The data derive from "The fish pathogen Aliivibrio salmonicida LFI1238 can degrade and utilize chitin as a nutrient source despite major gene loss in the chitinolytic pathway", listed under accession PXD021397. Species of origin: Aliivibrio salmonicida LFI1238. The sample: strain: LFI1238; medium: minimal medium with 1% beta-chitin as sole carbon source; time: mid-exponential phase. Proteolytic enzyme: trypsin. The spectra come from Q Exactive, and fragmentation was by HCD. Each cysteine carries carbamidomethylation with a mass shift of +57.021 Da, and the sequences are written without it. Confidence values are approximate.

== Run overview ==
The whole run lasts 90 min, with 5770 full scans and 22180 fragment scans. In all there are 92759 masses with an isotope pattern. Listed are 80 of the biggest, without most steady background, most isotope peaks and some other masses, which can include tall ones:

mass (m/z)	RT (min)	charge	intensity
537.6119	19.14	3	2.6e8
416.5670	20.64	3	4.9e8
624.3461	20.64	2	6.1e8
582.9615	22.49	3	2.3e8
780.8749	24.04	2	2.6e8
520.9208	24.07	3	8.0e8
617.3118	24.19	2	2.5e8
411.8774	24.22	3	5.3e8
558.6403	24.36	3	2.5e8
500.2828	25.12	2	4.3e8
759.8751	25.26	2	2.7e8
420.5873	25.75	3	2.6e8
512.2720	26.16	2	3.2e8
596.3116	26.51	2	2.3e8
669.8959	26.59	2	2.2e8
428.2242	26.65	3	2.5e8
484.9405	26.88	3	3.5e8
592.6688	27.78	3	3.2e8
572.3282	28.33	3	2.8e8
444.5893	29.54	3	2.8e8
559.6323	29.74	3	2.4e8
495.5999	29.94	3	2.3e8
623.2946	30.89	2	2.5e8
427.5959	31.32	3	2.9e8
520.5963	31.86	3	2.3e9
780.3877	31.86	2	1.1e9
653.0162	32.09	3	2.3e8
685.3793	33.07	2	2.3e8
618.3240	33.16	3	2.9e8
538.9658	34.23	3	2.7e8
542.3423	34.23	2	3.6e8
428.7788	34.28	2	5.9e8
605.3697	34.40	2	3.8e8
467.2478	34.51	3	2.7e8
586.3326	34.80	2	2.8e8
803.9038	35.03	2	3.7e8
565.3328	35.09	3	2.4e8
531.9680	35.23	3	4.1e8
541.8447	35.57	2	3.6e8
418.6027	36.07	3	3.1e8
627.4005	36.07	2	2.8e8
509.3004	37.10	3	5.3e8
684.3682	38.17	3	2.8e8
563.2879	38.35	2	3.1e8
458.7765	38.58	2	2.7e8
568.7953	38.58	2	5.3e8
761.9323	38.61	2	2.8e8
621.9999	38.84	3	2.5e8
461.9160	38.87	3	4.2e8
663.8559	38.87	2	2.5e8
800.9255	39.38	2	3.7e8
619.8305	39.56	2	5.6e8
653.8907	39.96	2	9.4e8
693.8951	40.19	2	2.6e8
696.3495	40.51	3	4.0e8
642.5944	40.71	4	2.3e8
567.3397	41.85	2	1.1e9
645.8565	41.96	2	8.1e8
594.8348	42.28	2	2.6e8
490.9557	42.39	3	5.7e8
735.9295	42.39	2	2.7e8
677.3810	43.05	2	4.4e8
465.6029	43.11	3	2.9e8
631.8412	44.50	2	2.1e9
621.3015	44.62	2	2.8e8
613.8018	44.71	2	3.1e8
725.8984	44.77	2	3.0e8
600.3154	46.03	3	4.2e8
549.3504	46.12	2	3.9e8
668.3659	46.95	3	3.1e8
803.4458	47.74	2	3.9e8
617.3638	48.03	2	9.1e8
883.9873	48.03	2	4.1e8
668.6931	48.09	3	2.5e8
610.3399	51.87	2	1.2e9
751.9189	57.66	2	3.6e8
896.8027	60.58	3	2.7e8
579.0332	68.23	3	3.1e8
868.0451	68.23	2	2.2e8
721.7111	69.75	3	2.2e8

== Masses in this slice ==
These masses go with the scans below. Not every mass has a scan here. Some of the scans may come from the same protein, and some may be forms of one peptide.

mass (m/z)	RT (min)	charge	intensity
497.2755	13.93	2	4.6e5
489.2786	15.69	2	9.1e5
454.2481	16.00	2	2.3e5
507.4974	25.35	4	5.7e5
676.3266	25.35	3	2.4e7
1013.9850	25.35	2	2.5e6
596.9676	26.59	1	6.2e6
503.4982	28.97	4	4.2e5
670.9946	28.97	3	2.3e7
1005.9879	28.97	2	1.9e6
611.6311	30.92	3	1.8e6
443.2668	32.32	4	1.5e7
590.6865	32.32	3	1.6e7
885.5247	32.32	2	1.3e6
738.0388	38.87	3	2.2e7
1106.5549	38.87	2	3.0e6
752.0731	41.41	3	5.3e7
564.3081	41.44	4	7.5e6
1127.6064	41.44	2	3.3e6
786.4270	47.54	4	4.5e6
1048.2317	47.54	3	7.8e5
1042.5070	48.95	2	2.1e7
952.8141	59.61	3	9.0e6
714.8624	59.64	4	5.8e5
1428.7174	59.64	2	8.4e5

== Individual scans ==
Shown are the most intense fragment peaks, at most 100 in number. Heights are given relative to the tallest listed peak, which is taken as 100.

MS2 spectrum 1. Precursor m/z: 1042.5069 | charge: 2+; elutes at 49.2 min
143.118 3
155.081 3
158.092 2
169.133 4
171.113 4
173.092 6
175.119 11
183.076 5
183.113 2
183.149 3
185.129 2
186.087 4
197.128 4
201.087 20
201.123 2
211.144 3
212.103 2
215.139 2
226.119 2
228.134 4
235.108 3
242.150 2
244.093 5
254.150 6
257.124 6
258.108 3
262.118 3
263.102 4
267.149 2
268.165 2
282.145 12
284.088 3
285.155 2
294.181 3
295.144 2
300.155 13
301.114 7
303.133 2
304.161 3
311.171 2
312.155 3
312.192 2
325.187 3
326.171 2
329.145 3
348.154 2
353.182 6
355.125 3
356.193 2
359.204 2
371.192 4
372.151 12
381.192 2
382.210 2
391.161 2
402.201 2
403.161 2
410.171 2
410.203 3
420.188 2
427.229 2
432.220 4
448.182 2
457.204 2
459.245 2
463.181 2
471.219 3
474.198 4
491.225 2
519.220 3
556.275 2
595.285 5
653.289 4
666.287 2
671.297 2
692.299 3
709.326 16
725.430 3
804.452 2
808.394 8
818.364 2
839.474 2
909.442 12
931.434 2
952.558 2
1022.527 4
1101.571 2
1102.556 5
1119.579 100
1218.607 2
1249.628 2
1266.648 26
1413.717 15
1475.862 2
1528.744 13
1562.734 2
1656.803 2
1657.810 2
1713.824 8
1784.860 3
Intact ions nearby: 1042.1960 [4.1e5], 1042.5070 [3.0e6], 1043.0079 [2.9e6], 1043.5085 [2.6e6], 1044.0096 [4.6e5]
Best candidate: EAVAGQDFFPLTVNYQER, 99%
Peak identities:
  175.119 y1
  304.161 y2
  432.220 y3
  595.285 y4
  709.326 y5
  808.394 y6
  909.442 y7
  1022.527 y8
  1119.579 y9
  1266.648 y10
  1413.717 y11
  1528.744 y12
  1656.803 y13
  1713.824 y14
  1784.860 y15
  201.087 b2
  300.155 b3
  371.192 b4
  556.275 b6
  671.297 b7
  818.364 b8
  158.092 y1-NH3
  692.299 y5-NH3
  1101.571 y9-H2O
  1102.556 y9-NH3
  1249.628 y10-NH3
  183.076 b2-H2O
  282.145 b3-H2O
  353.182 b4-H2O
  410.203 b5-H2O
  653.289 b7-H2O
  173.092 a2
  143.118 int(AV-CO)
  171.113 int(AV)
  183.113 int(TV-H2O)
  183.149 int(PL-CO)
  186.087 int(GQ)
  197.128 int(LT-H2O)
  201.123 int(TV)
  211.144 int(PL)
  215.139 int(LT)
  228.134 int(VAG)
  235.108 int(DF-CO)
  242.150 int(AVA)
  244.093 int(QD)
  257.124 int(AGQ)
  258.108 int(QE)
  263.102 int(DF)
  267.149 int(FF-CO)
  294.181 int(PLT-H2O)
  295.144 int(FF)
  301.114 int(GQD)
  312.192 int(PLT)
  356.193 int(VAGQ)
  372.151 int(AGQD)
  391.161 int(QDF)
  410.171 int(DFF)
  448.182 int(GQDF)
  1657.810 y13+i

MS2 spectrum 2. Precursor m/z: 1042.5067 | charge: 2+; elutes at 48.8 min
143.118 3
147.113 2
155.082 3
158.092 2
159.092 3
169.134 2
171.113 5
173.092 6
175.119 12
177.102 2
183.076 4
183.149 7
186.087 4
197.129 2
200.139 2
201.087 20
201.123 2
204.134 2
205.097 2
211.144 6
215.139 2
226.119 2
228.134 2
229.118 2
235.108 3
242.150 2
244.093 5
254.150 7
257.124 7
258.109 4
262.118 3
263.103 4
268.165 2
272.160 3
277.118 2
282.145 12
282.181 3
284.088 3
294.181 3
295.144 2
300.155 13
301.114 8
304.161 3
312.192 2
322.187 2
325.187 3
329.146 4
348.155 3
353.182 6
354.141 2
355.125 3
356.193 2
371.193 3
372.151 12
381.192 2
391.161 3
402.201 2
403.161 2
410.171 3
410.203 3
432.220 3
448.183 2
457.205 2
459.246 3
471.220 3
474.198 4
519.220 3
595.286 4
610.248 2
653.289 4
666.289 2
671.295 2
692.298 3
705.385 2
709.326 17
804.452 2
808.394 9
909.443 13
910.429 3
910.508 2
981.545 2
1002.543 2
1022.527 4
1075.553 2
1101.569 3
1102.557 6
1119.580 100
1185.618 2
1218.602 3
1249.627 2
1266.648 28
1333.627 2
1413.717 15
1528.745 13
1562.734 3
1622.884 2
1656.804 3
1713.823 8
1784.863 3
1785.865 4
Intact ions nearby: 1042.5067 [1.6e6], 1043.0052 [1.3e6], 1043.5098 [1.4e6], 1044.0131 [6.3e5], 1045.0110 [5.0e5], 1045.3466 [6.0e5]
The same precursor as scan 1 and at about the same time. Recurring here: that scan's y8, y9, y10, y11, y12, y13, y14 and y15.
Best candidate: EAVAGQDFFPLTVNYQER, 99%
Peak identities:
  175.119 y1
  304.161 y2
  432.220 y3
  595.286 y4
  709.326 y5
  808.394 y6
  909.443 y7
  1022.527 y8
  1119.580 y9
  1266.648 y10
  1413.717 y11
  1528.745 y12
  1656.804 y13
  1713.823 y14
  1784.863 y15
  201.087 b2
  300.155 b3
  371.193 b4
  671.295 b7
  158.092 y1-NH3
  692.298 y5-NH3
  1101.569 y9-H2O
  1102.557 y9-NH3
  1249.627 y10-NH3
  183.076 b2-H2O
  282.145 b3-H2O
  353.182 b4-H2O
  410.203 b5-H2O
  653.289 b7-H2O
  173.092 a2
  272.160 a3
  143.118 int(AV-CO)
  171.113 int(AV)
  183.149 int(PL-CO)
  186.087 int(GQ)
  197.129 int(LT-H2O)
  201.123 int(TV)
  211.144 int(PL)
  215.139 int(LT)
  228.134 int(VAG)
  235.108 int(DF-CO)
  242.150 int(AVA)
  244.093 int(QD)
  257.124 int(AGQ)
  258.109 int(QE)
  263.103 int(DF)
  294.181 int(PLT-H2O)
  295.144 int(FF)
  301.114 int(GQD)
  312.192 int(PLT)
  356.193 int(VAGQ)
  372.151 int(AGQD)
  391.161 int(QDF)
  410.171 int(DFF)
  448.183 int(GQDF)
  1785.865 y15+i

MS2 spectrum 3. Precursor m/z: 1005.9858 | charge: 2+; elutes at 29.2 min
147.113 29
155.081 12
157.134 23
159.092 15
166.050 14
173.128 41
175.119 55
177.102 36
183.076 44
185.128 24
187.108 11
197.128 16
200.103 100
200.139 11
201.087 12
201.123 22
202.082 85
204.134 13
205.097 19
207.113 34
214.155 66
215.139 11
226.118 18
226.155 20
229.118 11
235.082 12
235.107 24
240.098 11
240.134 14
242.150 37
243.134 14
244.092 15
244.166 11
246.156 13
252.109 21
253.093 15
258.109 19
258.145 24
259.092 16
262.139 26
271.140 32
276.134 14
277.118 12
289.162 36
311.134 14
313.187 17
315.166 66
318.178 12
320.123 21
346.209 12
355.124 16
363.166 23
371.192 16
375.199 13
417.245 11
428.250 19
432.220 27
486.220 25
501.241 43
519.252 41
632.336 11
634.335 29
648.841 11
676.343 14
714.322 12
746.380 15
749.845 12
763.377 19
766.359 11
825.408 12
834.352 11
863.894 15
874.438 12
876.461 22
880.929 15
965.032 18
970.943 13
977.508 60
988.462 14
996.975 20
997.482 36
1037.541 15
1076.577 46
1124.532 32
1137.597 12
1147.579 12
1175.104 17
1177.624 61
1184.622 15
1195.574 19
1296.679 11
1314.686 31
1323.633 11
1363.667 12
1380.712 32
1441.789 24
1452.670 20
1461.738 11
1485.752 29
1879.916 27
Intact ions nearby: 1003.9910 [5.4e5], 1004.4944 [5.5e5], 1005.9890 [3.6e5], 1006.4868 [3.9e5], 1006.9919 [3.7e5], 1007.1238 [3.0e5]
Best candidate: SFQYGNHTVTLETGVMAR, 99%
Peak identities:
  175.119 y1
  246.156 y2
  634.335 y6
  763.377 y7
  876.461 y8
  977.508 y9
  1076.577 y10
  1177.624 y11
  1314.686 y12
  1485.752 y14
  235.107 b2
  363.166 b3
  834.352 b7
  1296.679 y12-H2O
  648.841 y12-H2O^2
  207.113 a2
  996.975 prec-H2O^2
  997.482 prec-NH3^2
  240.134 int(TGV-H2O)
  258.145 int(TGV)

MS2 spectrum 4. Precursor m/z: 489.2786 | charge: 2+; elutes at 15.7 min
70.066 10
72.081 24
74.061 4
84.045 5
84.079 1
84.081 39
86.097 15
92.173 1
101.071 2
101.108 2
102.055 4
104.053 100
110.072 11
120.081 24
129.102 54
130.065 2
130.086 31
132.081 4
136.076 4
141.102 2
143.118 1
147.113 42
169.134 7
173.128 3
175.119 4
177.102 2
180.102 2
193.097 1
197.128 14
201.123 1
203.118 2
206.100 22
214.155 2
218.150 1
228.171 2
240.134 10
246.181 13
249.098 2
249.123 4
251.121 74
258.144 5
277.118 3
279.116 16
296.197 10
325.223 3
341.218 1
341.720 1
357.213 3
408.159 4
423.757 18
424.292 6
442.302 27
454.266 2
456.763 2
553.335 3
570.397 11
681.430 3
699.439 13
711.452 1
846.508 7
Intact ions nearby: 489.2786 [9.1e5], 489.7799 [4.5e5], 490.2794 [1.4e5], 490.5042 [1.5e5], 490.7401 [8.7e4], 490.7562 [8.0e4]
Best candidate: MFEKPVVK, 99%
Peak identities:
  147.113 y1
  246.181 y2
  442.302 y4
  570.397 y5
  699.439 y6
  846.508 y7
  423.757 y7^2
  279.116 b2
  408.159 b3
  129.102 y1-H2O
  130.086 y1-NH3
  228.171 y2-H2O
  424.292 y4-H2O
  681.430 y6-H2O
  341.218 y6-H2O^2
  251.121 a2
  169.134 int(PV-CO)
  197.128 int(PV)
  240.134 int(EK-H2O)
  249.123 int(FE-CO)
  258.144 int(EK)
  277.118 int(FE)
  296.197 int(PVV)
  325.223 int(KPV)
  454.266 int(EKPV)
  70.066 immonium P
  72.081 immonium V
  84.045 immonium E-H2O
  84.081 immonium K-NH3
  101.108 immonium K
  102.055 immonium E
  104.053 immonium M
  120.081 immonium F

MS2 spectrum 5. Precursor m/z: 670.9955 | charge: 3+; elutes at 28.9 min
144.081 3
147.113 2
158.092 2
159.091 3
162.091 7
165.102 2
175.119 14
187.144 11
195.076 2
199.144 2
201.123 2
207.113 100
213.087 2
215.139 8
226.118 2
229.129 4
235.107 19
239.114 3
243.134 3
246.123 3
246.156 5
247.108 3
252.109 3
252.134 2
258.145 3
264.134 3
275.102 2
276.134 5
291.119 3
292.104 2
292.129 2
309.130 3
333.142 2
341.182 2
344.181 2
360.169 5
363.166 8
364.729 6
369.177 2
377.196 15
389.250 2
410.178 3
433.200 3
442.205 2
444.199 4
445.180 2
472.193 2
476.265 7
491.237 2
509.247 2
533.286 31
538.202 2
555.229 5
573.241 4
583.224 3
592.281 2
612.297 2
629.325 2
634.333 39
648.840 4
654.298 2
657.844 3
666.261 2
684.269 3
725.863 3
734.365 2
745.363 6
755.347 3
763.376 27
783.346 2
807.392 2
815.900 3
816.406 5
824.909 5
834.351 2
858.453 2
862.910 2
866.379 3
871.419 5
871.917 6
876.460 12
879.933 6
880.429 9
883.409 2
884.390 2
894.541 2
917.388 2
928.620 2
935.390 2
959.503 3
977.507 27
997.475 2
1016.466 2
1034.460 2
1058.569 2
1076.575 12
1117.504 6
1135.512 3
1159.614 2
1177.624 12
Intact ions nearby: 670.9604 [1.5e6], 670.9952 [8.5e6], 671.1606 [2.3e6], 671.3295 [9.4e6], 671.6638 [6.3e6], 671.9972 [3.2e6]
The same neutral mass as scan 3, at another charge and at about the same time. The peaks in common include scan 3's y1, y2, y6, y7, y8, y9, y10 and y11.
Best candidate: SFQYGNHTVTLETGVMAR, 99%
Peak identities:
  175.119 y1
  246.156 y2
  377.196 y3
  476.265 y4
  533.286 y5
  634.333 y6
  763.376 y7
  876.460 y8
  977.507 y9
  1076.575 y10
  1177.624 y11
  657.844 y12^2
  824.909 y15^2
  235.107 b2
  363.166 b3
  834.351 b7
  1034.460 b9
  1135.512 b10
  883.409 b16^2
  158.092 y1-NH3
  229.129 y2-NH3
  360.169 y3-NH3
  745.363 y7-H2O
  858.453 y8-H2O
  959.503 y9-H2O
  1058.569 y10-H2O
  1159.614 y11-H2O
  648.840 y12-H2O^2
  734.365 y14-H2O^2
  815.900 y15-H2O^2
  879.933 y16-H2O^2
  880.429 y16-NH3^2
  917.388 b8-H2O
  1016.466 b9-H2O
  1117.504 b10-H2O
  207.113 a2
  187.144 int(TL-CO)
  201.123 int(TV)
  215.139 int(TL)
  239.114 int(HT)
  243.134 int(LE)
  252.109 int(NH)
  258.145 int(TGV)
  264.134 int(QY-CO)
  276.134 int(FQ)
  292.129 int(QY)
  309.130 int(GNH)
  344.181 int(TLE)
  410.178 int(GNHT)
  472.193 int(YGNH)
  816.406 y15-H2O^2+i

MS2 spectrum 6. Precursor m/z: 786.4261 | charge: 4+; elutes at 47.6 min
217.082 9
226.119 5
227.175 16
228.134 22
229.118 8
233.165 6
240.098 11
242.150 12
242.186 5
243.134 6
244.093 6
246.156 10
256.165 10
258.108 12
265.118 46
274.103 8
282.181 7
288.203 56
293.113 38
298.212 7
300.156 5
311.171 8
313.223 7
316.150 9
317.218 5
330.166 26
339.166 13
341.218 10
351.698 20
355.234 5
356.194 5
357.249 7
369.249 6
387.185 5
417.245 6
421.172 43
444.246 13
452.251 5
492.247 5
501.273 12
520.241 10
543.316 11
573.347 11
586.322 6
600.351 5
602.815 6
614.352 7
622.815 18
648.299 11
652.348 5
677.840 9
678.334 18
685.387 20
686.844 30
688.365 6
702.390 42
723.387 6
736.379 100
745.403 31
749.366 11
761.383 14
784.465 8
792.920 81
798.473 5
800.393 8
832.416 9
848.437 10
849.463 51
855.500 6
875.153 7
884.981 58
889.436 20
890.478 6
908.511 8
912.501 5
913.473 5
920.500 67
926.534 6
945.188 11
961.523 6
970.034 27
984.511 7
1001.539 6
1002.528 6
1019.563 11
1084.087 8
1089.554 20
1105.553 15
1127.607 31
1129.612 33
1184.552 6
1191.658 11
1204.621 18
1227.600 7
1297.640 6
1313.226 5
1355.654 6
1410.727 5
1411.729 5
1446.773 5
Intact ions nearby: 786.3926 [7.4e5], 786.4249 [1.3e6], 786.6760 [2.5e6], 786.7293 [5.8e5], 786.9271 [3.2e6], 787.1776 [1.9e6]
Best candidate: YEQVGAIKSEVVAALLVQNEALDEREIR, 99%
Peak identities:
  288.203 y2
  417.245 y3
  573.347 y4
  702.390 y5
  351.698 y5^2
  1001.539 y8
  501.273 y8^2
  622.815 y10^2
  686.844 y11^2
  736.379 y12^2
  792.920 y13^2
  849.463 y14^2
  884.981 y15^2
  920.500 y16^2
  970.034 y17^2
  1019.563 y18^2
  1084.087 y19^2
  1127.607 y20^2
  1191.658 y21^2
  875.153 y24^3
  293.113 b2
  421.172 b3
  520.241 b4
  648.299 b6
  761.383 b7
  1105.553 b10
  1204.621 b11
  602.815 b11^2
  652.348 b12^2
  723.387 b14^2
  800.393 y6-NH3
  913.473 y7-NH3
  984.511 y8-NH3
  1227.600 y10-NH3
  1355.654 y11-NH3
  677.840 y11-H2O^2
  678.334 y11-NH3^2
  961.523 y17-NH3^2
  265.118 a2
  492.247 a4
  217.082 int(SE)
  227.175 int(LL)
  228.134 int(QV)
  229.118 int(EV)
  240.098 int(EQ-H2O)
  242.150 int(GAI)
  242.186 int(IK)
  243.134 int(EI)
  244.093 int(NE)
  256.165 int(AAL)
  258.108 int(EQ)
  298.212 int(ALL)
  300.156 int(ALD)
  313.223 int(AIK)
  316.150 int(SEV)
  341.218 int(LVQ)
  355.234 int(VAAL)
  356.194 int(QVGA)
  369.249 int(AALL)
  444.246 int(KSEV)

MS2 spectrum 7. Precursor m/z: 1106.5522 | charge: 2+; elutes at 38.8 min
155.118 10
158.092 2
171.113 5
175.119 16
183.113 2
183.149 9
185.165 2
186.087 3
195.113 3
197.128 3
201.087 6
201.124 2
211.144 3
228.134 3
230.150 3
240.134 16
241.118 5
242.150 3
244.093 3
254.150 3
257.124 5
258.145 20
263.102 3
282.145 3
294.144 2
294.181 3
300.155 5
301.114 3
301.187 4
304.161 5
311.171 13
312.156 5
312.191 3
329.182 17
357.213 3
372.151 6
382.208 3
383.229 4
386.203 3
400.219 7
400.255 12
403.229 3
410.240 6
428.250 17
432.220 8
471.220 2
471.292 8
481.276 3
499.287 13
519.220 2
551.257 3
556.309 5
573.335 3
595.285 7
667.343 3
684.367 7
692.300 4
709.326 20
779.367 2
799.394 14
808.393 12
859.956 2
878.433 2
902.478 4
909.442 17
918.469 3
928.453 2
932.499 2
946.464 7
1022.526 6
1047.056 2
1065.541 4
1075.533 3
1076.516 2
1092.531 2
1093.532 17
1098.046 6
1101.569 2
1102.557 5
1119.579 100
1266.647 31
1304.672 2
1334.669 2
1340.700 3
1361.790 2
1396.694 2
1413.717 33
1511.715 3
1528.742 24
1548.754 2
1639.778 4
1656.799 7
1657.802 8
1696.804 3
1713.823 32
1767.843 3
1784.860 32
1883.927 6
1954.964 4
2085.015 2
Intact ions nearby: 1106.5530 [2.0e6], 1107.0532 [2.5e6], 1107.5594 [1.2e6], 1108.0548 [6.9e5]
Compared with scan 1, this peptide measures about 128.09 Da heavier. Recurring here: that scan's y8, y9, y10, y11, y12, y13, y14 and y15. Shifted by that mass: scan 1's b2 to 329.182 (b3 here), b3 to 428.250 (b4 here), b4 to 499.287 (b5 here), b6 to 684.367 (b7 here), b7 to 799.394 (b8 here).
Best candidate: KEAVAGQDFFPLTVNYQER, 98%
Peak identities:
  175.119 y1
  304.161 y2
  432.220 y3
  595.285 y4
  709.326 y5
  808.393 y6
  909.442 y7
  1022.526 y8
  1119.579 y9
  1266.647 y10
  1413.717 y11
  1528.742 y12
  1656.799 y13
  1713.823 y14
  1784.860 y15
  1883.927 y16
  1954.964 y17
  258.145 b2
  329.182 b3
  428.250 b4
  499.287 b5
  556.309 b6
  684.367 b7
  799.394 b8
  946.464 b9
  1093.532 b10
  158.092 y1-NH3
  692.300 y5-NH3
  1101.569 y9-H2O
  1102.557 y9-NH3
  1396.694 y11-NH3
  1511.715 y12-NH3
  1639.778 y13-NH3
  1696.804 y14-NH3
  1767.843 y15-NH3
  240.134 b2-H2O
  241.118 b2-NH3
  311.171 b3-H2O
  312.156 b3-NH3
  410.240 b4-H2O
  481.276 b5-H2O
  667.343 b7-NH3
  928.453 b9-H2O
  230.150 a2
  301.187 a3
  400.255 a4
  471.292 a5
  918.469 a9
  1065.541 a10
  1098.046 prec-NH3^2
  171.113 int(AV)
  183.113 int(TV-H2O)
  183.149 int(PL-CO)
  186.087 int(GQ)
  201.087 int(EA)
  201.124 int(TV)
  211.144 int(PL)
  228.134 int(VAG)
  242.150 int(AVA)
  244.093 int(QD)
  257.124 int(AGQ)
  263.102 int(DF)
  282.145 int(EAV-H2O)
  294.181 int(PLT-H2O)
  300.155 int(EAV)
  301.114 int(GQD)
  312.191 int(PLT)
  372.151 int(AGQD)
  1657.802 y13+i

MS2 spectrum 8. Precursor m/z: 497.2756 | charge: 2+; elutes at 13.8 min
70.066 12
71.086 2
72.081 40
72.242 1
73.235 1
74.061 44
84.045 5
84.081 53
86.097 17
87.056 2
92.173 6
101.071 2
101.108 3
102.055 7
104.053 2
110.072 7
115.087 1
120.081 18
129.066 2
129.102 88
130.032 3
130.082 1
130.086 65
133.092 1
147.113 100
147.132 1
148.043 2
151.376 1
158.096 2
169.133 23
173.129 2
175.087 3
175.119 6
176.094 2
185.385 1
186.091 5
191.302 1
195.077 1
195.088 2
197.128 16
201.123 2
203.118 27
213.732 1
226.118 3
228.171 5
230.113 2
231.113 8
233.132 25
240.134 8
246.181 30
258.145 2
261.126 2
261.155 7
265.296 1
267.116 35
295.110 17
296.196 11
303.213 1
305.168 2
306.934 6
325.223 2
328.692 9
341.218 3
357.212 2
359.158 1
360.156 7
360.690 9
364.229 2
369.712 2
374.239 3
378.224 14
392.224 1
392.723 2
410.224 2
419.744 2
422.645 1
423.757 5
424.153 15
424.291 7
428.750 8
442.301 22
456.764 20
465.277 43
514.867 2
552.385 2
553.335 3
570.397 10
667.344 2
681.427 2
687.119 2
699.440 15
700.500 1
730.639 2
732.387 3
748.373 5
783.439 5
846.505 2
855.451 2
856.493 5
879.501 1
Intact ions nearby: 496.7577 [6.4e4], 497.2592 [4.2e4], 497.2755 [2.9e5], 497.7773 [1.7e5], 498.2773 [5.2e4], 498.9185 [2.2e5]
Compared with scan 4, this peptide measures about 15.99 Da heavier. Recurring here: that scan's y1, y2, y4, y5, y6, y7 and y7^2. Moved by the same mass: that scan's b2 to 295.110, b3 to 424.153.
Best candidate: M[+15.9949]FEKPVVK, 99%
Peak identities:
  147.113 y1
  246.181 y2
  442.301 y4
  570.397 y5
  699.440 y6
  846.505 y7
  423.757 y7^2
  295.110 b2
  424.153 b3
  748.373 b6
  129.102 y1-H2O
  130.086 y1-NH3
  228.171 y2-H2O
  424.291 y4-H2O
  681.427 y6-H2O
  341.218 y6-H2O^2
  231.113 b2-CH4SO
  360.156 b3-CH4SO
  783.439 b7-CH4SO
  267.116 a2
  465.277 prec-CH4SO^2
  169.133 int(PV-CO)
  197.128 int(PV)
  240.134 int(EK-H2O)
  258.145 int(EK)
  296.196 int(PVV)
  325.223 int(KPV)
  70.066 immonium P
  72.081 immonium V
  84.045 immonium E-H2O
  84.081 immonium K-NH3
  101.108 immonium K
  102.055 immonium E
  104.053 immonium M
  120.081 immonium F

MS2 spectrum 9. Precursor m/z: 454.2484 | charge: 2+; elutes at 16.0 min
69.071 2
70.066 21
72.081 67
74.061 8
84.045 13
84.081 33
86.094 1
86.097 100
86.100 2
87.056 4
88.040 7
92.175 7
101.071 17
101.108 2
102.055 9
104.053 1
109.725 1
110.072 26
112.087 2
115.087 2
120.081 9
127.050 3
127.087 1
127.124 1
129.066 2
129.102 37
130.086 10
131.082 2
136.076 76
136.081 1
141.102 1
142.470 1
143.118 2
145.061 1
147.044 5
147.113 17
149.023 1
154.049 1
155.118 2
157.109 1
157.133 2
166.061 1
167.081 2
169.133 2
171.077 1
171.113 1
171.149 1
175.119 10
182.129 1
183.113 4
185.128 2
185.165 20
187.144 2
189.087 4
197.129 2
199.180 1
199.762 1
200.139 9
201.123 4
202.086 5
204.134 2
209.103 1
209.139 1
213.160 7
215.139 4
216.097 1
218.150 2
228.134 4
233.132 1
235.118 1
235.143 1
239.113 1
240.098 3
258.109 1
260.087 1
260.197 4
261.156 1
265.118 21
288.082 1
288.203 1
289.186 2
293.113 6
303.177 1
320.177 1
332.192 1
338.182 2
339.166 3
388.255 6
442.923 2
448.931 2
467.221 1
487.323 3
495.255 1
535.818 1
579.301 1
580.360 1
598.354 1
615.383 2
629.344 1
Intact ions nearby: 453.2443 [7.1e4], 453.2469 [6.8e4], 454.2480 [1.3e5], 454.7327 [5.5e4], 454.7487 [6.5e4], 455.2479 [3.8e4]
Best candidate: YEQVGAIK, 98%
Peak identities:
  147.113 y1
  260.197 y2
  388.255 y4
  487.323 y5
  615.383 y6
  293.113 b2
  129.102 y1-H2O
  130.086 y1-NH3
  598.354 y6-NH3
  265.118 a2
  129.066 int(GA)
  157.133 int(AI-CO)
  185.128 int(AI)
  200.139 int(QV-CO)
  228.134 int(QV)
  240.098 int(EQ-H2O)
  258.109 int(EQ)
  72.081 immonium V
  84.045 immonium E-H2O
  84.081 immonium K-NH3
  86.097 immonium L/I
  101.071 immonium Q
  101.108 immonium K
  102.055 immonium E
  136.076 immonium Y

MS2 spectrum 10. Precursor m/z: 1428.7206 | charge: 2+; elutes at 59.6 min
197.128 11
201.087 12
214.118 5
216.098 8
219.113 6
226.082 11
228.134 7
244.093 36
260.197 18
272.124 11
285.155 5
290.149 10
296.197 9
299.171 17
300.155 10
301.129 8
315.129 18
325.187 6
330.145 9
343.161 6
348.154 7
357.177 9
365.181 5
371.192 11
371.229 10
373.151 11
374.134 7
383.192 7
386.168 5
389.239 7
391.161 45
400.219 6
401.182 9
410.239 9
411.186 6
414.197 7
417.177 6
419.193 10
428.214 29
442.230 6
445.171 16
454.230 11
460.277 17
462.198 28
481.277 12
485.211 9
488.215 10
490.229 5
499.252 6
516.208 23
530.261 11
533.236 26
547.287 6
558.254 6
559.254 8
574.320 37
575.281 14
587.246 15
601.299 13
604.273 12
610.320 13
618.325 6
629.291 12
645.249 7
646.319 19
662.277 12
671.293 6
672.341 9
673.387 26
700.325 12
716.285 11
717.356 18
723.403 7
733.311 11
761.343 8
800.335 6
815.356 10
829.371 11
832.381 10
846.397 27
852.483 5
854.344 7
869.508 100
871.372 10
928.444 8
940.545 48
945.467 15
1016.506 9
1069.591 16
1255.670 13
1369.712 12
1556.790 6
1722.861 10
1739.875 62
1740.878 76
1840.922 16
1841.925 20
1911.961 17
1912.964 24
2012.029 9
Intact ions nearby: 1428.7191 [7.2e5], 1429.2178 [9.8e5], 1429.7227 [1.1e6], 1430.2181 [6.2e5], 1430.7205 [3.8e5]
Best candidate: AINEFAAEVATPSWNWEAPVVNAELK, 99%
Peak identities:
  260.197 y2
  389.239 y3
  460.277 y4
  574.320 y5
  673.387 y6
  869.508 y8
  940.545 y9
  1069.591 y10
  1255.670 y11
  1369.712 y12
  1739.875 y15
  1840.922 y16
  1911.961 y17
  299.171 b3
  428.214 b4
  575.281 b5
  646.319 b6
  717.356 b7
  846.397 b8
  945.467 b9
  1016.506 b10
  371.229 y3-H2O
  852.483 y8-NH3
  1722.861 y15-NH3
  411.186 b4-NH3
  558.254 b5-NH3
  629.291 b6-NH3
  700.325 b7-NH3
  829.371 b8-NH3
  928.444 b9-NH3
  400.219 a4
  547.287 a5
  618.325 a6
  197.128 int(PV)
  201.087 int(AE)
  214.118 int(VN)
  216.098 int(NE-CO)
  219.113 int(FA)
  226.082 int(NE-H2O)
  228.134 int(IN)
  244.093 int(NE)
  272.124 int(AAE)
  285.155 int(VNA)
  290.149 int(FAA)
  296.197 int(PVV)
  300.155 int(AEV)
  301.129 int(WN)
  315.129 int(NAE)
  330.145 int(EFA-H2O)
  348.154 int(EFA)
  357.177 int(INE)
  371.192 int(AAEV)
  373.151 int(NEF-H2O)
  391.161 int(NEF)
  410.239 int(PVVN)
  414.197 int(VNAE)
  419.193 int(EFAA)
  462.198 int(NEFA)
  481.277 int(PVVNA)
  485.211 int(PSWN)
  610.320 int(PVVNAE)
  671.293 int(PSWNW)
  800.335 int(PSWNWE)
  1740.878 y15+i
  1841.925 y16+i
  1912.964 y17+i

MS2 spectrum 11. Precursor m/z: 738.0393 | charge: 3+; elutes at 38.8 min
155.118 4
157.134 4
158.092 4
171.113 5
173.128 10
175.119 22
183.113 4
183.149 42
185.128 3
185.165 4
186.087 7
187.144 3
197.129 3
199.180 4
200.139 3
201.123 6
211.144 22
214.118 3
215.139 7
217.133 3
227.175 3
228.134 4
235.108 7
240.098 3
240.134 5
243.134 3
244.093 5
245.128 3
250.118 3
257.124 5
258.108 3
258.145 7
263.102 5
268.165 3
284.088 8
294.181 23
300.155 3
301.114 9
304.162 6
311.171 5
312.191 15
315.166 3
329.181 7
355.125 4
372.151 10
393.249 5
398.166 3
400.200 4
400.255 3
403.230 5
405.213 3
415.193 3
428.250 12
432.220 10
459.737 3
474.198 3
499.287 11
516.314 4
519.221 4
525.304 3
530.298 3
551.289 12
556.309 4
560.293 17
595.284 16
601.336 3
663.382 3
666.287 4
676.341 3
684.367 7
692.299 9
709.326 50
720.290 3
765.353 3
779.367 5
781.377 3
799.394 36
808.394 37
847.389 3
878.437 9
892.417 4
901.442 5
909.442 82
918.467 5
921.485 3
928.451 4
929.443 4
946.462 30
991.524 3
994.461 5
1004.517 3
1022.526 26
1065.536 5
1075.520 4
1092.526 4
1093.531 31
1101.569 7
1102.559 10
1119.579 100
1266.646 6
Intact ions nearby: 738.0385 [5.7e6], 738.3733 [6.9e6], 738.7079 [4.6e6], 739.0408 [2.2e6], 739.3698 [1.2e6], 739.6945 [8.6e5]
Same neutral mass as scan 7, at another charge and at about the same time. Shared peaks include scan 7's y3, y4, y5, y6, y7, y8, y9 and y10.
Best candidate: KEAVAGQDFFPLTVNYQER, 99%
Peak identities:
  175.119 y1
  304.162 y2
  432.220 y3
  595.284 y4
  709.326 y5
  808.394 y6
  909.442 y7
  1022.526 y8
  1119.579 y9
  560.293 y9^2
  1266.646 y10
  258.145 b2
  329.181 b3
  428.250 b4
  499.287 b5
  556.309 b6
  684.367 b7
  799.394 b8
  400.200 b8^2
  946.462 b9
  1093.531 b10
  158.092 y1-NH3
  415.193 y3-NH3
  692.299 y5-NH3
  892.417 y7-NH3
  1004.517 y8-H2O
  1101.569 y9-H2O
  1102.559 y9-NH3
  551.289 y9-H2O^2
  240.134 b2-H2O
  311.171 b3-H2O
  781.377 b8-H2O
  928.451 b9-H2O
  929.443 b9-NH3
  1075.520 b10-H2O
  400.255 a4
  918.467 a9
  1065.536 a10
  171.113 int(AV)
  173.128 int(TV-CO)
  183.113 int(TV-H2O)
  183.149 int(PL-CO)
  186.087 int(GQ)
  187.144 int(LT-CO)
  197.129 int(LT-H2O)
  201.123 int(TV)
  211.144 int(PL)
  214.118 int(VN)
  215.139 int(LT)
  217.133 int(FP-CO)
  228.134 int(VAG)
  235.108 int(DF-CO)
  240.098 int(QE-H2O)
  244.093 int(QD)
  245.128 int(FP)
  257.124 int(AGQ)
  258.108 int(QE)
  263.102 int(DF)
  294.181 int(PLT-H2O)
  300.155 int(EAV)
  301.114 int(GQD)
  312.191 int(PLT)
  315.166 int(TVN)
  372.151 int(AGQD)
  525.304 int(PLTVN)

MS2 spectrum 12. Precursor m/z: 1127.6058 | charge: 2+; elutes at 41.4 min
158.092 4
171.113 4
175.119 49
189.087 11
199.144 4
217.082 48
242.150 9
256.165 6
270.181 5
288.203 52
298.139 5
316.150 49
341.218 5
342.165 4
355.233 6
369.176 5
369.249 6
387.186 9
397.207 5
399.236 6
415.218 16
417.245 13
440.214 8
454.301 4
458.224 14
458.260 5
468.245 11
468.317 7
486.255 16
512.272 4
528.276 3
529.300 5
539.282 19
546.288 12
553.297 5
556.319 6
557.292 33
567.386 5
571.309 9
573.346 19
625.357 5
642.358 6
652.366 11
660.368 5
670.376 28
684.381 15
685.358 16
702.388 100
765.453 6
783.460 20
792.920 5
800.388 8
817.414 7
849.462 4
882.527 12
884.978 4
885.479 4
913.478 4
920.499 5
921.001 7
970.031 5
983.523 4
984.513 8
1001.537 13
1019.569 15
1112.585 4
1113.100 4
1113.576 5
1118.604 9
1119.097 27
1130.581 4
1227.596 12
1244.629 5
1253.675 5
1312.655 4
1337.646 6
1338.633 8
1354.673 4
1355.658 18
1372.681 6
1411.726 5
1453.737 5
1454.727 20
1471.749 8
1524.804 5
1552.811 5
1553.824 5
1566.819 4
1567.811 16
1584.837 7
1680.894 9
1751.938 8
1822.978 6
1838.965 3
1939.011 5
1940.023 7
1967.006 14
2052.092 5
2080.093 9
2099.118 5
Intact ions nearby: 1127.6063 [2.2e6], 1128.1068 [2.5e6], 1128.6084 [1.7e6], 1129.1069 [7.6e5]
Against scan 6, the neutral mass is about 888.48 Da lighter. Recurring here: that scan's y5, y8, y13^2, y14^2, y15^2, y16^2, y17^2 and y18^2. Shifted by that mass: scan 6's b10 to 217.082 (b2 here), b11 to 316.150 (b3 here).
Best candidate: SEVVAALLVQNEALDEREIR, 99%
Peak identities:
  175.119 y1
  288.203 y2
  417.245 y3
  573.346 y4
  702.388 y5
  817.414 y6
  1001.537 y8
  1130.581 y9
  1244.629 y10
  1372.681 y11
  1471.749 y12
  1584.837 y13
  792.920 y13^2
  849.462 y14^2
  884.978 y15^2
  920.499 y16^2
  970.031 y17^2
  1019.569 y18^2
  217.082 b2
  316.150 b3
  415.218 b4
  486.255 b5
  557.292 b6
  670.376 b7
  783.460 b8
  882.527 b9
  1253.675 b12
  1552.811 b15
  1967.006 b18
  2080.093 b19
  158.092 y1-NH3
  399.236 y3-H2O
  556.319 y4-NH3
  684.381 y5-H2O
  685.358 y5-NH3
  800.388 y6-NH3
  913.478 y7-NH3
  983.523 y8-H2O
  984.513 y8-NH3
  1227.596 y10-NH3
  1354.673 y11-H2O
  1355.658 y11-NH3
  1453.737 y12-H2O
  1454.727 y12-NH3
  1566.819 y13-H2O
  1567.811 y13-NH3
  1680.894 y14-NH3
  1751.938 y15-NH3
  1822.978 y16-NH3
  298.139 b3-H2O
  397.207 b4-H2O
  468.245 b5-H2O
  539.282 b6-H2O
  652.366 b7-H2O
  765.453 b8-H2O
  189.087 a2
  458.260 a5
  529.300 a6
  1939.011 a18
  2052.092 a19
  1118.604 prec-H2O^2
  1119.097 prec-NH3^2
  171.113 int(VA)
  199.144 int(VV)
  242.150 int(VAA)
  256.165 int(AAL)
  270.181 int(VVA)
  341.218 int(LVQ)
  355.233 int(VAAL)
  369.249 int(AALL)
  454.301 int(LLVQ)
  528.276 int(EREI)
  885.479 y15^2+i
  921.001 y16^2+i
  1553.824 b15+i
  1940.023 a18+i

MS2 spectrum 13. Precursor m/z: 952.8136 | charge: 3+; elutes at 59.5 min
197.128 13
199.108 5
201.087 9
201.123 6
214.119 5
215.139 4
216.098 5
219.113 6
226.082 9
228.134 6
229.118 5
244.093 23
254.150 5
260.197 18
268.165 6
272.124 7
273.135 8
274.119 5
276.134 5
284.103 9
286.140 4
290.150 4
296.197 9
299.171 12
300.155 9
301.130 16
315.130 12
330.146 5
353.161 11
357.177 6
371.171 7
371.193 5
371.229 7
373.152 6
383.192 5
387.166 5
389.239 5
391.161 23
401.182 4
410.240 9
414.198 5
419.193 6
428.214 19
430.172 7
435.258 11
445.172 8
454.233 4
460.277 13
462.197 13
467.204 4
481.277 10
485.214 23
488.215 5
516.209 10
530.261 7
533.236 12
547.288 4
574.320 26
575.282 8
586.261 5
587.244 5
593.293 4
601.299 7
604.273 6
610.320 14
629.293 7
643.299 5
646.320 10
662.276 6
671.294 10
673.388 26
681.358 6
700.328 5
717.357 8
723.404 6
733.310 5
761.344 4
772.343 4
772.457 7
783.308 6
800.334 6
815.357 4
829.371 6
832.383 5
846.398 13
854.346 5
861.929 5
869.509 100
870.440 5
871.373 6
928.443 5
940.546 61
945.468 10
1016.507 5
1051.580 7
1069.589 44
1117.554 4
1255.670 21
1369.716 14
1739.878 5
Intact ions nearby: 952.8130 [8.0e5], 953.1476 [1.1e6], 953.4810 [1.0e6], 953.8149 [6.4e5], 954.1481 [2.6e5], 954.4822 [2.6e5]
The same neutral mass as scan 10, at another charge and at about the same time. Shared peaks include that scan's y5, y6, y8, y9, y10, y11, y12 and y15.
Best candidate: AINEFAAEVATPSWNWEAPVVNAELK, 99%
Peak identities:
  260.197 y2
  389.239 y3
  460.277 y4
  574.320 y5
  673.388 y6
  772.457 y7
  869.509 y8
  435.258 y8^2
  940.546 y9
  1069.589 y10
  1255.670 y11
  1369.716 y12
  1739.878 y15
  870.440 y15^2
  299.171 b3
  428.214 b4
  575.282 b5
  646.320 b6
  717.357 b7
  846.398 b8
  945.468 b9
  1016.507 b10
  1117.554 b11
  371.229 y3-H2O
  1051.580 y10-H2O
  861.929 y15-NH3^2
  629.293 b6-NH3
  700.328 b7-NH3
  829.371 b8-NH3
  928.443 b9-NH3
  547.288 a5
  197.128 int(PV)
  199.108 int(TP)
  201.087 int(AE)
  201.123 int(EV-CO)
  214.119 int(VN)
  216.098 int(NE-CO)
  219.113 int(FA)
  226.082 int(NE-H2O)
  228.134 int(IN)
  229.118 int(EV)
  244.093 int(NE)
  268.165 int(APV)
  272.124 int(AAE)
  273.135 int(WN-CO)
  274.119 int(SW)
  286.140 int(TPS)
  290.150 int(FAA)
  296.197 int(PVV)
  300.155 int(AEV)
  301.130 int(WN)
  315.130 int(NAE)
  353.161 int(PSW-H2O)
  357.177 int(INE)
  371.171 int(PSW)
  371.193 int(AAEV)
  373.152 int(NEF-H2O)
  387.166 int(WEA)
  391.161 int(NEF)
  410.240 int(PVVN)
  414.198 int(VNAE)
  419.193 int(EFAA)
  430.172 int(NWE)
  462.197 int(NEFA)
  481.277 int(PVVNA)
  485.214 int(PSWN)
  610.320 int(PVVNAE)
  671.294 int(PSWNW)
  800.334 int(PSWNWE)

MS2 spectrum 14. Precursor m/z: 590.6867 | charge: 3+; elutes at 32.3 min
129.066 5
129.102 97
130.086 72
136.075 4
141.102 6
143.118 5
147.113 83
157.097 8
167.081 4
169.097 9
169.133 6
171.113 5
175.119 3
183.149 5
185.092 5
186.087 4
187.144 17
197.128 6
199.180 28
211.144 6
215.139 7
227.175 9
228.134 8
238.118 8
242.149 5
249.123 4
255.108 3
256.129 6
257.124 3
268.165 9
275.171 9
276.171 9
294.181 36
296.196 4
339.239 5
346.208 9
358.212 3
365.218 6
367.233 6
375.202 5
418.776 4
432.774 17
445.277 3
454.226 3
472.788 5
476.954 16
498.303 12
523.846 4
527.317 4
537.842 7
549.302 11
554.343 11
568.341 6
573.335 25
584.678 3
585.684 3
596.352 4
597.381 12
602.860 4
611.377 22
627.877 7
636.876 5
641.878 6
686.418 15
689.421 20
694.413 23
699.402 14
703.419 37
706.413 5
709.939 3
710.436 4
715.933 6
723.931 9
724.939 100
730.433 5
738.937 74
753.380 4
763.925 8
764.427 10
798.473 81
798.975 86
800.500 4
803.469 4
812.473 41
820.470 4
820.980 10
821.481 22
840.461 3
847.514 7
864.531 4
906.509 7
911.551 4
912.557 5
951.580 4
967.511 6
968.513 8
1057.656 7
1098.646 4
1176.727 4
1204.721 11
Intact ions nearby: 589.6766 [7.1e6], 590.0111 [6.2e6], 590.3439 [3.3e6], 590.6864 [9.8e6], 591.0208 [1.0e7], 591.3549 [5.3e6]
Best candidate: LIDRPIRPLFPSAFK, 99%
Peak identities:
  147.113 y1
  294.181 y2
  365.218 y3
  549.302 y5
  906.509 y8
  636.876 y11^2
  476.954 y12^3
  227.175 b2
  498.303 b4
  432.774 b7^2
  537.842 b9^2
  611.377 b10^2
  703.419 b12^2
  738.937 b13^2
  812.473 b14^2
  129.102 y1-H2O
  130.086 y1-NH3
  276.171 y2-H2O
  627.877 y11-H2O^2
  706.413 y12-NH3^2
  763.925 y13-NH3^2
  820.470 y14-NH3^2
  346.208 b6-NH3^2
  847.514 b7-NH3
  472.788 b8-NH3^2
  1057.656 b9-NH3
  1204.721 b10-NH3
  602.860 b10-NH3^2
  694.413 b12-H2O^2
  803.469 b14-H2O^2
  199.180 a2
  584.678 prec-H2O^3
  167.081 int(PS-H2O)
  183.149 int(PI-CO)
  185.092 int(PS)
  211.144 int(PI)
  238.118 int(PSA-H2O)
  256.129 int(PSA)
  358.212 int(PLF)
  764.427 y13-NH3^2+i
Likely co-fragmented peptide: GVKLEGQGAQILGAVAGAK/3 at m/z 589.68, with b2 157.097, y3 275.171, y5 445.277, b5 527.317, y7 573.335, y8 686.418, b9 840.461, b10 968.513

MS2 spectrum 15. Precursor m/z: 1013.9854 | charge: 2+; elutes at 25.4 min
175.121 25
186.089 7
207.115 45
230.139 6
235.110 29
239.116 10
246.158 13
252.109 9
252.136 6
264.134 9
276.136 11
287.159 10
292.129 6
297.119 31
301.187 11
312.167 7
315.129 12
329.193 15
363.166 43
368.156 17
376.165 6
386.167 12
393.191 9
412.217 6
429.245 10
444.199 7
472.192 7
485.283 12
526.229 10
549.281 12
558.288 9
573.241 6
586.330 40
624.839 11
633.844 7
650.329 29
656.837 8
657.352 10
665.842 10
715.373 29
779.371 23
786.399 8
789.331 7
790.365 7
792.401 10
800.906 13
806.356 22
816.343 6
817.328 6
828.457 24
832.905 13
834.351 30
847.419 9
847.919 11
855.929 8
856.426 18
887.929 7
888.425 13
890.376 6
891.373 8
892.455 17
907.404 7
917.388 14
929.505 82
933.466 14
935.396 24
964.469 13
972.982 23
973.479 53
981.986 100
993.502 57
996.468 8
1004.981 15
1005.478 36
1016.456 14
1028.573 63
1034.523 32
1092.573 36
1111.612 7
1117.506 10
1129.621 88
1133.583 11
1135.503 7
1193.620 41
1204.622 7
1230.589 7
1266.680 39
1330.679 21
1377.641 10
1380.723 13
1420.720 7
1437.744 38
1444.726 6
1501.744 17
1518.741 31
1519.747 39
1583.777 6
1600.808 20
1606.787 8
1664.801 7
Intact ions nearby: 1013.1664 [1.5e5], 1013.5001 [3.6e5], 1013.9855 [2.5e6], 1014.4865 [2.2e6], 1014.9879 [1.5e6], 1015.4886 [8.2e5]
Relative to scan 5, this peptide measures about 15.99 Da heavier. Recurring here: scan 5's b2, b3, b7, y1 and y2. Moved by the same mass: that scan's y3 to 393.191, y5 to 549.281, y6 to 650.329, y7 to 779.371, y8 to 892.455.
Best candidate: SFQYGNHTVTLETGVM[+15.9949]AR, 99%
Peak identities:
  175.121 y1
  246.158 y2
  393.191 y3
  549.281 y5
  650.329 y6
  779.371 y7
  892.455 y8
  993.502 y9
  1092.573 y10
  1193.620 y11
  1330.679 y12
  665.842 y12^2
  1444.726 y13
  1501.744 y14
  1664.801 y15
  832.905 y15^2
  235.110 b2
  363.166 b3
  526.229 b4
  834.351 b7
  935.396 b8
  1377.641 b12
  329.193 y3-CH4SO
  376.165 y3-NH3
  485.283 y5-CH4SO
  586.330 y6-CH4SO
  715.373 y7-CH4SO
  828.457 y8-CH4SO
  929.505 y9-CH4SO
  1028.573 y10-CH4SO
  1129.621 y11-CH4SO
  1266.680 y12-CH4SO
  633.844 y12-CH4SO^2
  656.837 y12-H2O^2
  1380.723 y13-CH4SO
  1437.744 y14-CH4SO
  1600.808 y15-CH4SO
  800.906 y15-CH4SO^2
  887.929 y16-H2O^2
  888.425 y16-NH3^2
  816.343 b7-H2O
  817.328 b7-NH3
  917.388 b8-H2O
  1016.456 b9-H2O
  1117.506 b10-H2O
  1230.589 b11-H2O
  207.115 a2
  806.356 a7
  907.404 a8
  981.986 prec-CH4SO^2
  1004.981 prec-H2O^2
  1005.478 prec-NH3^2
  472.192 int(YGNH)

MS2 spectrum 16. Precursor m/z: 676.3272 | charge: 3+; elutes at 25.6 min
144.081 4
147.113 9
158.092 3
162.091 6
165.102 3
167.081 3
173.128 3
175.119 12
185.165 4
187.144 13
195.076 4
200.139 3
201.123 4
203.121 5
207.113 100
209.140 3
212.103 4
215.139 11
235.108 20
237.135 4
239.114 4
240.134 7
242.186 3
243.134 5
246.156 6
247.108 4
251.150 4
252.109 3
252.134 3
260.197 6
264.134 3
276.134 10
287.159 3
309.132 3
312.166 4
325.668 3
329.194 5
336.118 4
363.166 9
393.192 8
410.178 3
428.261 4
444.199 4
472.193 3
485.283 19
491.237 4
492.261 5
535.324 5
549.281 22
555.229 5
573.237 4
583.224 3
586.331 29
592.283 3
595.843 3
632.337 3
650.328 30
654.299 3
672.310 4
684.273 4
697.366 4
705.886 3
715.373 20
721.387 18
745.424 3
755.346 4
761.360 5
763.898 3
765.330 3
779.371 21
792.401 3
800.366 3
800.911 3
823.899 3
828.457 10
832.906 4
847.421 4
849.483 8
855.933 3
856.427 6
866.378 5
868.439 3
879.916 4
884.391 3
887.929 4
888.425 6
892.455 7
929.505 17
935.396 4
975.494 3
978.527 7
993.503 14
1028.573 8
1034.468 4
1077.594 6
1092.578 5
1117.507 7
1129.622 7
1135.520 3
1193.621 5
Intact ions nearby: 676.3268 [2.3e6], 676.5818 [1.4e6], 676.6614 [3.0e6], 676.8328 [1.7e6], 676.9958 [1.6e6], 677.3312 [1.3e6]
The same neutral mass as scan 15, in a different charge state and at about the same time. Recurring here: scan 15's y5, y6, y7, y8, y9, y10, y11 and y15^2.
Best candidate: SFQYGNHTVTLETGVM[+15.9949]AR, 99%
Peak identities:
  175.119 y1
  246.156 y2
  393.192 y3
  492.261 y4
  549.281 y5
  650.328 y6
  325.668 y6^2
  779.371 y7
  892.455 y8
  993.503 y9
  1092.578 y10
  1193.621 y11
  832.906 y15^2
  235.108 b2
  363.166 b3
  935.396 b8
  1034.468 b9
  1135.520 b10
  158.092 y1-NH3
  329.194 y3-CH4SO
  428.261 y4-CH4SO
  485.283 y5-CH4SO
  586.331 y6-CH4SO
  715.373 y7-CH4SO
  761.360 y7-H2O
  828.457 y8-CH4SO
  929.505 y9-CH4SO
  975.494 y9-H2O
  1028.573 y10-CH4SO
  1129.622 y11-CH4SO
  800.911 y15-CH4SO^2
  823.899 y15-H2O^2
  887.929 y16-H2O^2
  888.425 y16-NH3^2
  1117.507 b10-H2O
  207.113 a2
  173.128 int(TV-CO)
  187.144 int(TL-CO)
  201.123 int(TV)
  215.139 int(TL)
  239.114 int(HT)
  243.134 int(LE)
  252.109 int(NH)
  276.134 int(FQ)
  309.132 int(GNH)
  410.178 int(GNHT)
  472.193 int(YGNH)

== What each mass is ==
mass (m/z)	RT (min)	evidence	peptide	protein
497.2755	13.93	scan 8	M[+15.9949]FEKPVVK	pnp
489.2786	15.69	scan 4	MFEKPVVK	pnp
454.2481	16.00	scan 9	YEQVGAIK	pnp
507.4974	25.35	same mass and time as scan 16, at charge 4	SFQYGNHTVTLETGVM[+15.9949]AR	pnp
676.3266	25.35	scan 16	SFQYGNHTVTLETGVM[+15.9949]AR	pnp
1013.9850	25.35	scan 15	SFQYGNHTVTLETGVM[+15.9949]AR	pnp
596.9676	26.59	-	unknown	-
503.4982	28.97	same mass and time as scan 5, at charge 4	SFQYGNHTVTLETGVMAR	pnp
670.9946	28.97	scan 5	SFQYGNHTVTLETGVMAR	pnp
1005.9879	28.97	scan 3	SFQYGNHTVTLETGVMAR	pnp
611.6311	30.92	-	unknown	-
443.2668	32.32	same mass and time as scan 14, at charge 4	LIDRPIRPLFPSAFK	pnp
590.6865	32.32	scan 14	LIDRPIRPLFPSAFK	pnp
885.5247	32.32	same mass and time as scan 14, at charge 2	LIDRPIRPLFPSAFK	pnp
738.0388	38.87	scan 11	KEAVAGQDFFPLTVNYQER	pnp
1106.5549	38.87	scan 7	KEAVAGQDFFPLTVNYQER	pnp
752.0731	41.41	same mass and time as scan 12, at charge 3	SEVVAALLVQNEALDEREIR	pnp
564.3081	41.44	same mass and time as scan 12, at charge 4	SEVVAALLVQNEALDEREIR	pnp
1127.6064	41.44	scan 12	SEVVAALLVQNEALDEREIR	pnp
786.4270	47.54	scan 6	YEQVGAIKSEVVAALLVQNEALDEREIR	pnp
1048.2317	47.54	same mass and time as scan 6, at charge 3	YEQVGAIKSEVVAALLVQNEALDEREIR	pnp
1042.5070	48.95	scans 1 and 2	EAVAGQDFFPLTVNYQER	pnp
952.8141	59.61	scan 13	AINEFAAEVATPSWNWEAPVVNAELK	pnp
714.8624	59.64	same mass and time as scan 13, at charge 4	AINEFAAEVATPSWNWEAPVVNAELK	pnp
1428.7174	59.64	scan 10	AINEFAAEVATPSWNWEAPVVNAELK	pnp

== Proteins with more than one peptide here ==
- Scans 1, 2, 3, 4, 5, 6, 7, 8, 9, 10, 11, 12, 13, 14, 15 and 16: 9 peptides of Polyribonucleotide nucleotidyltransferase (pnp, B6ENE6). These scans cover residues 1-26, 49-67, 95-109, 219-244 and 268-295 of its 709 residues.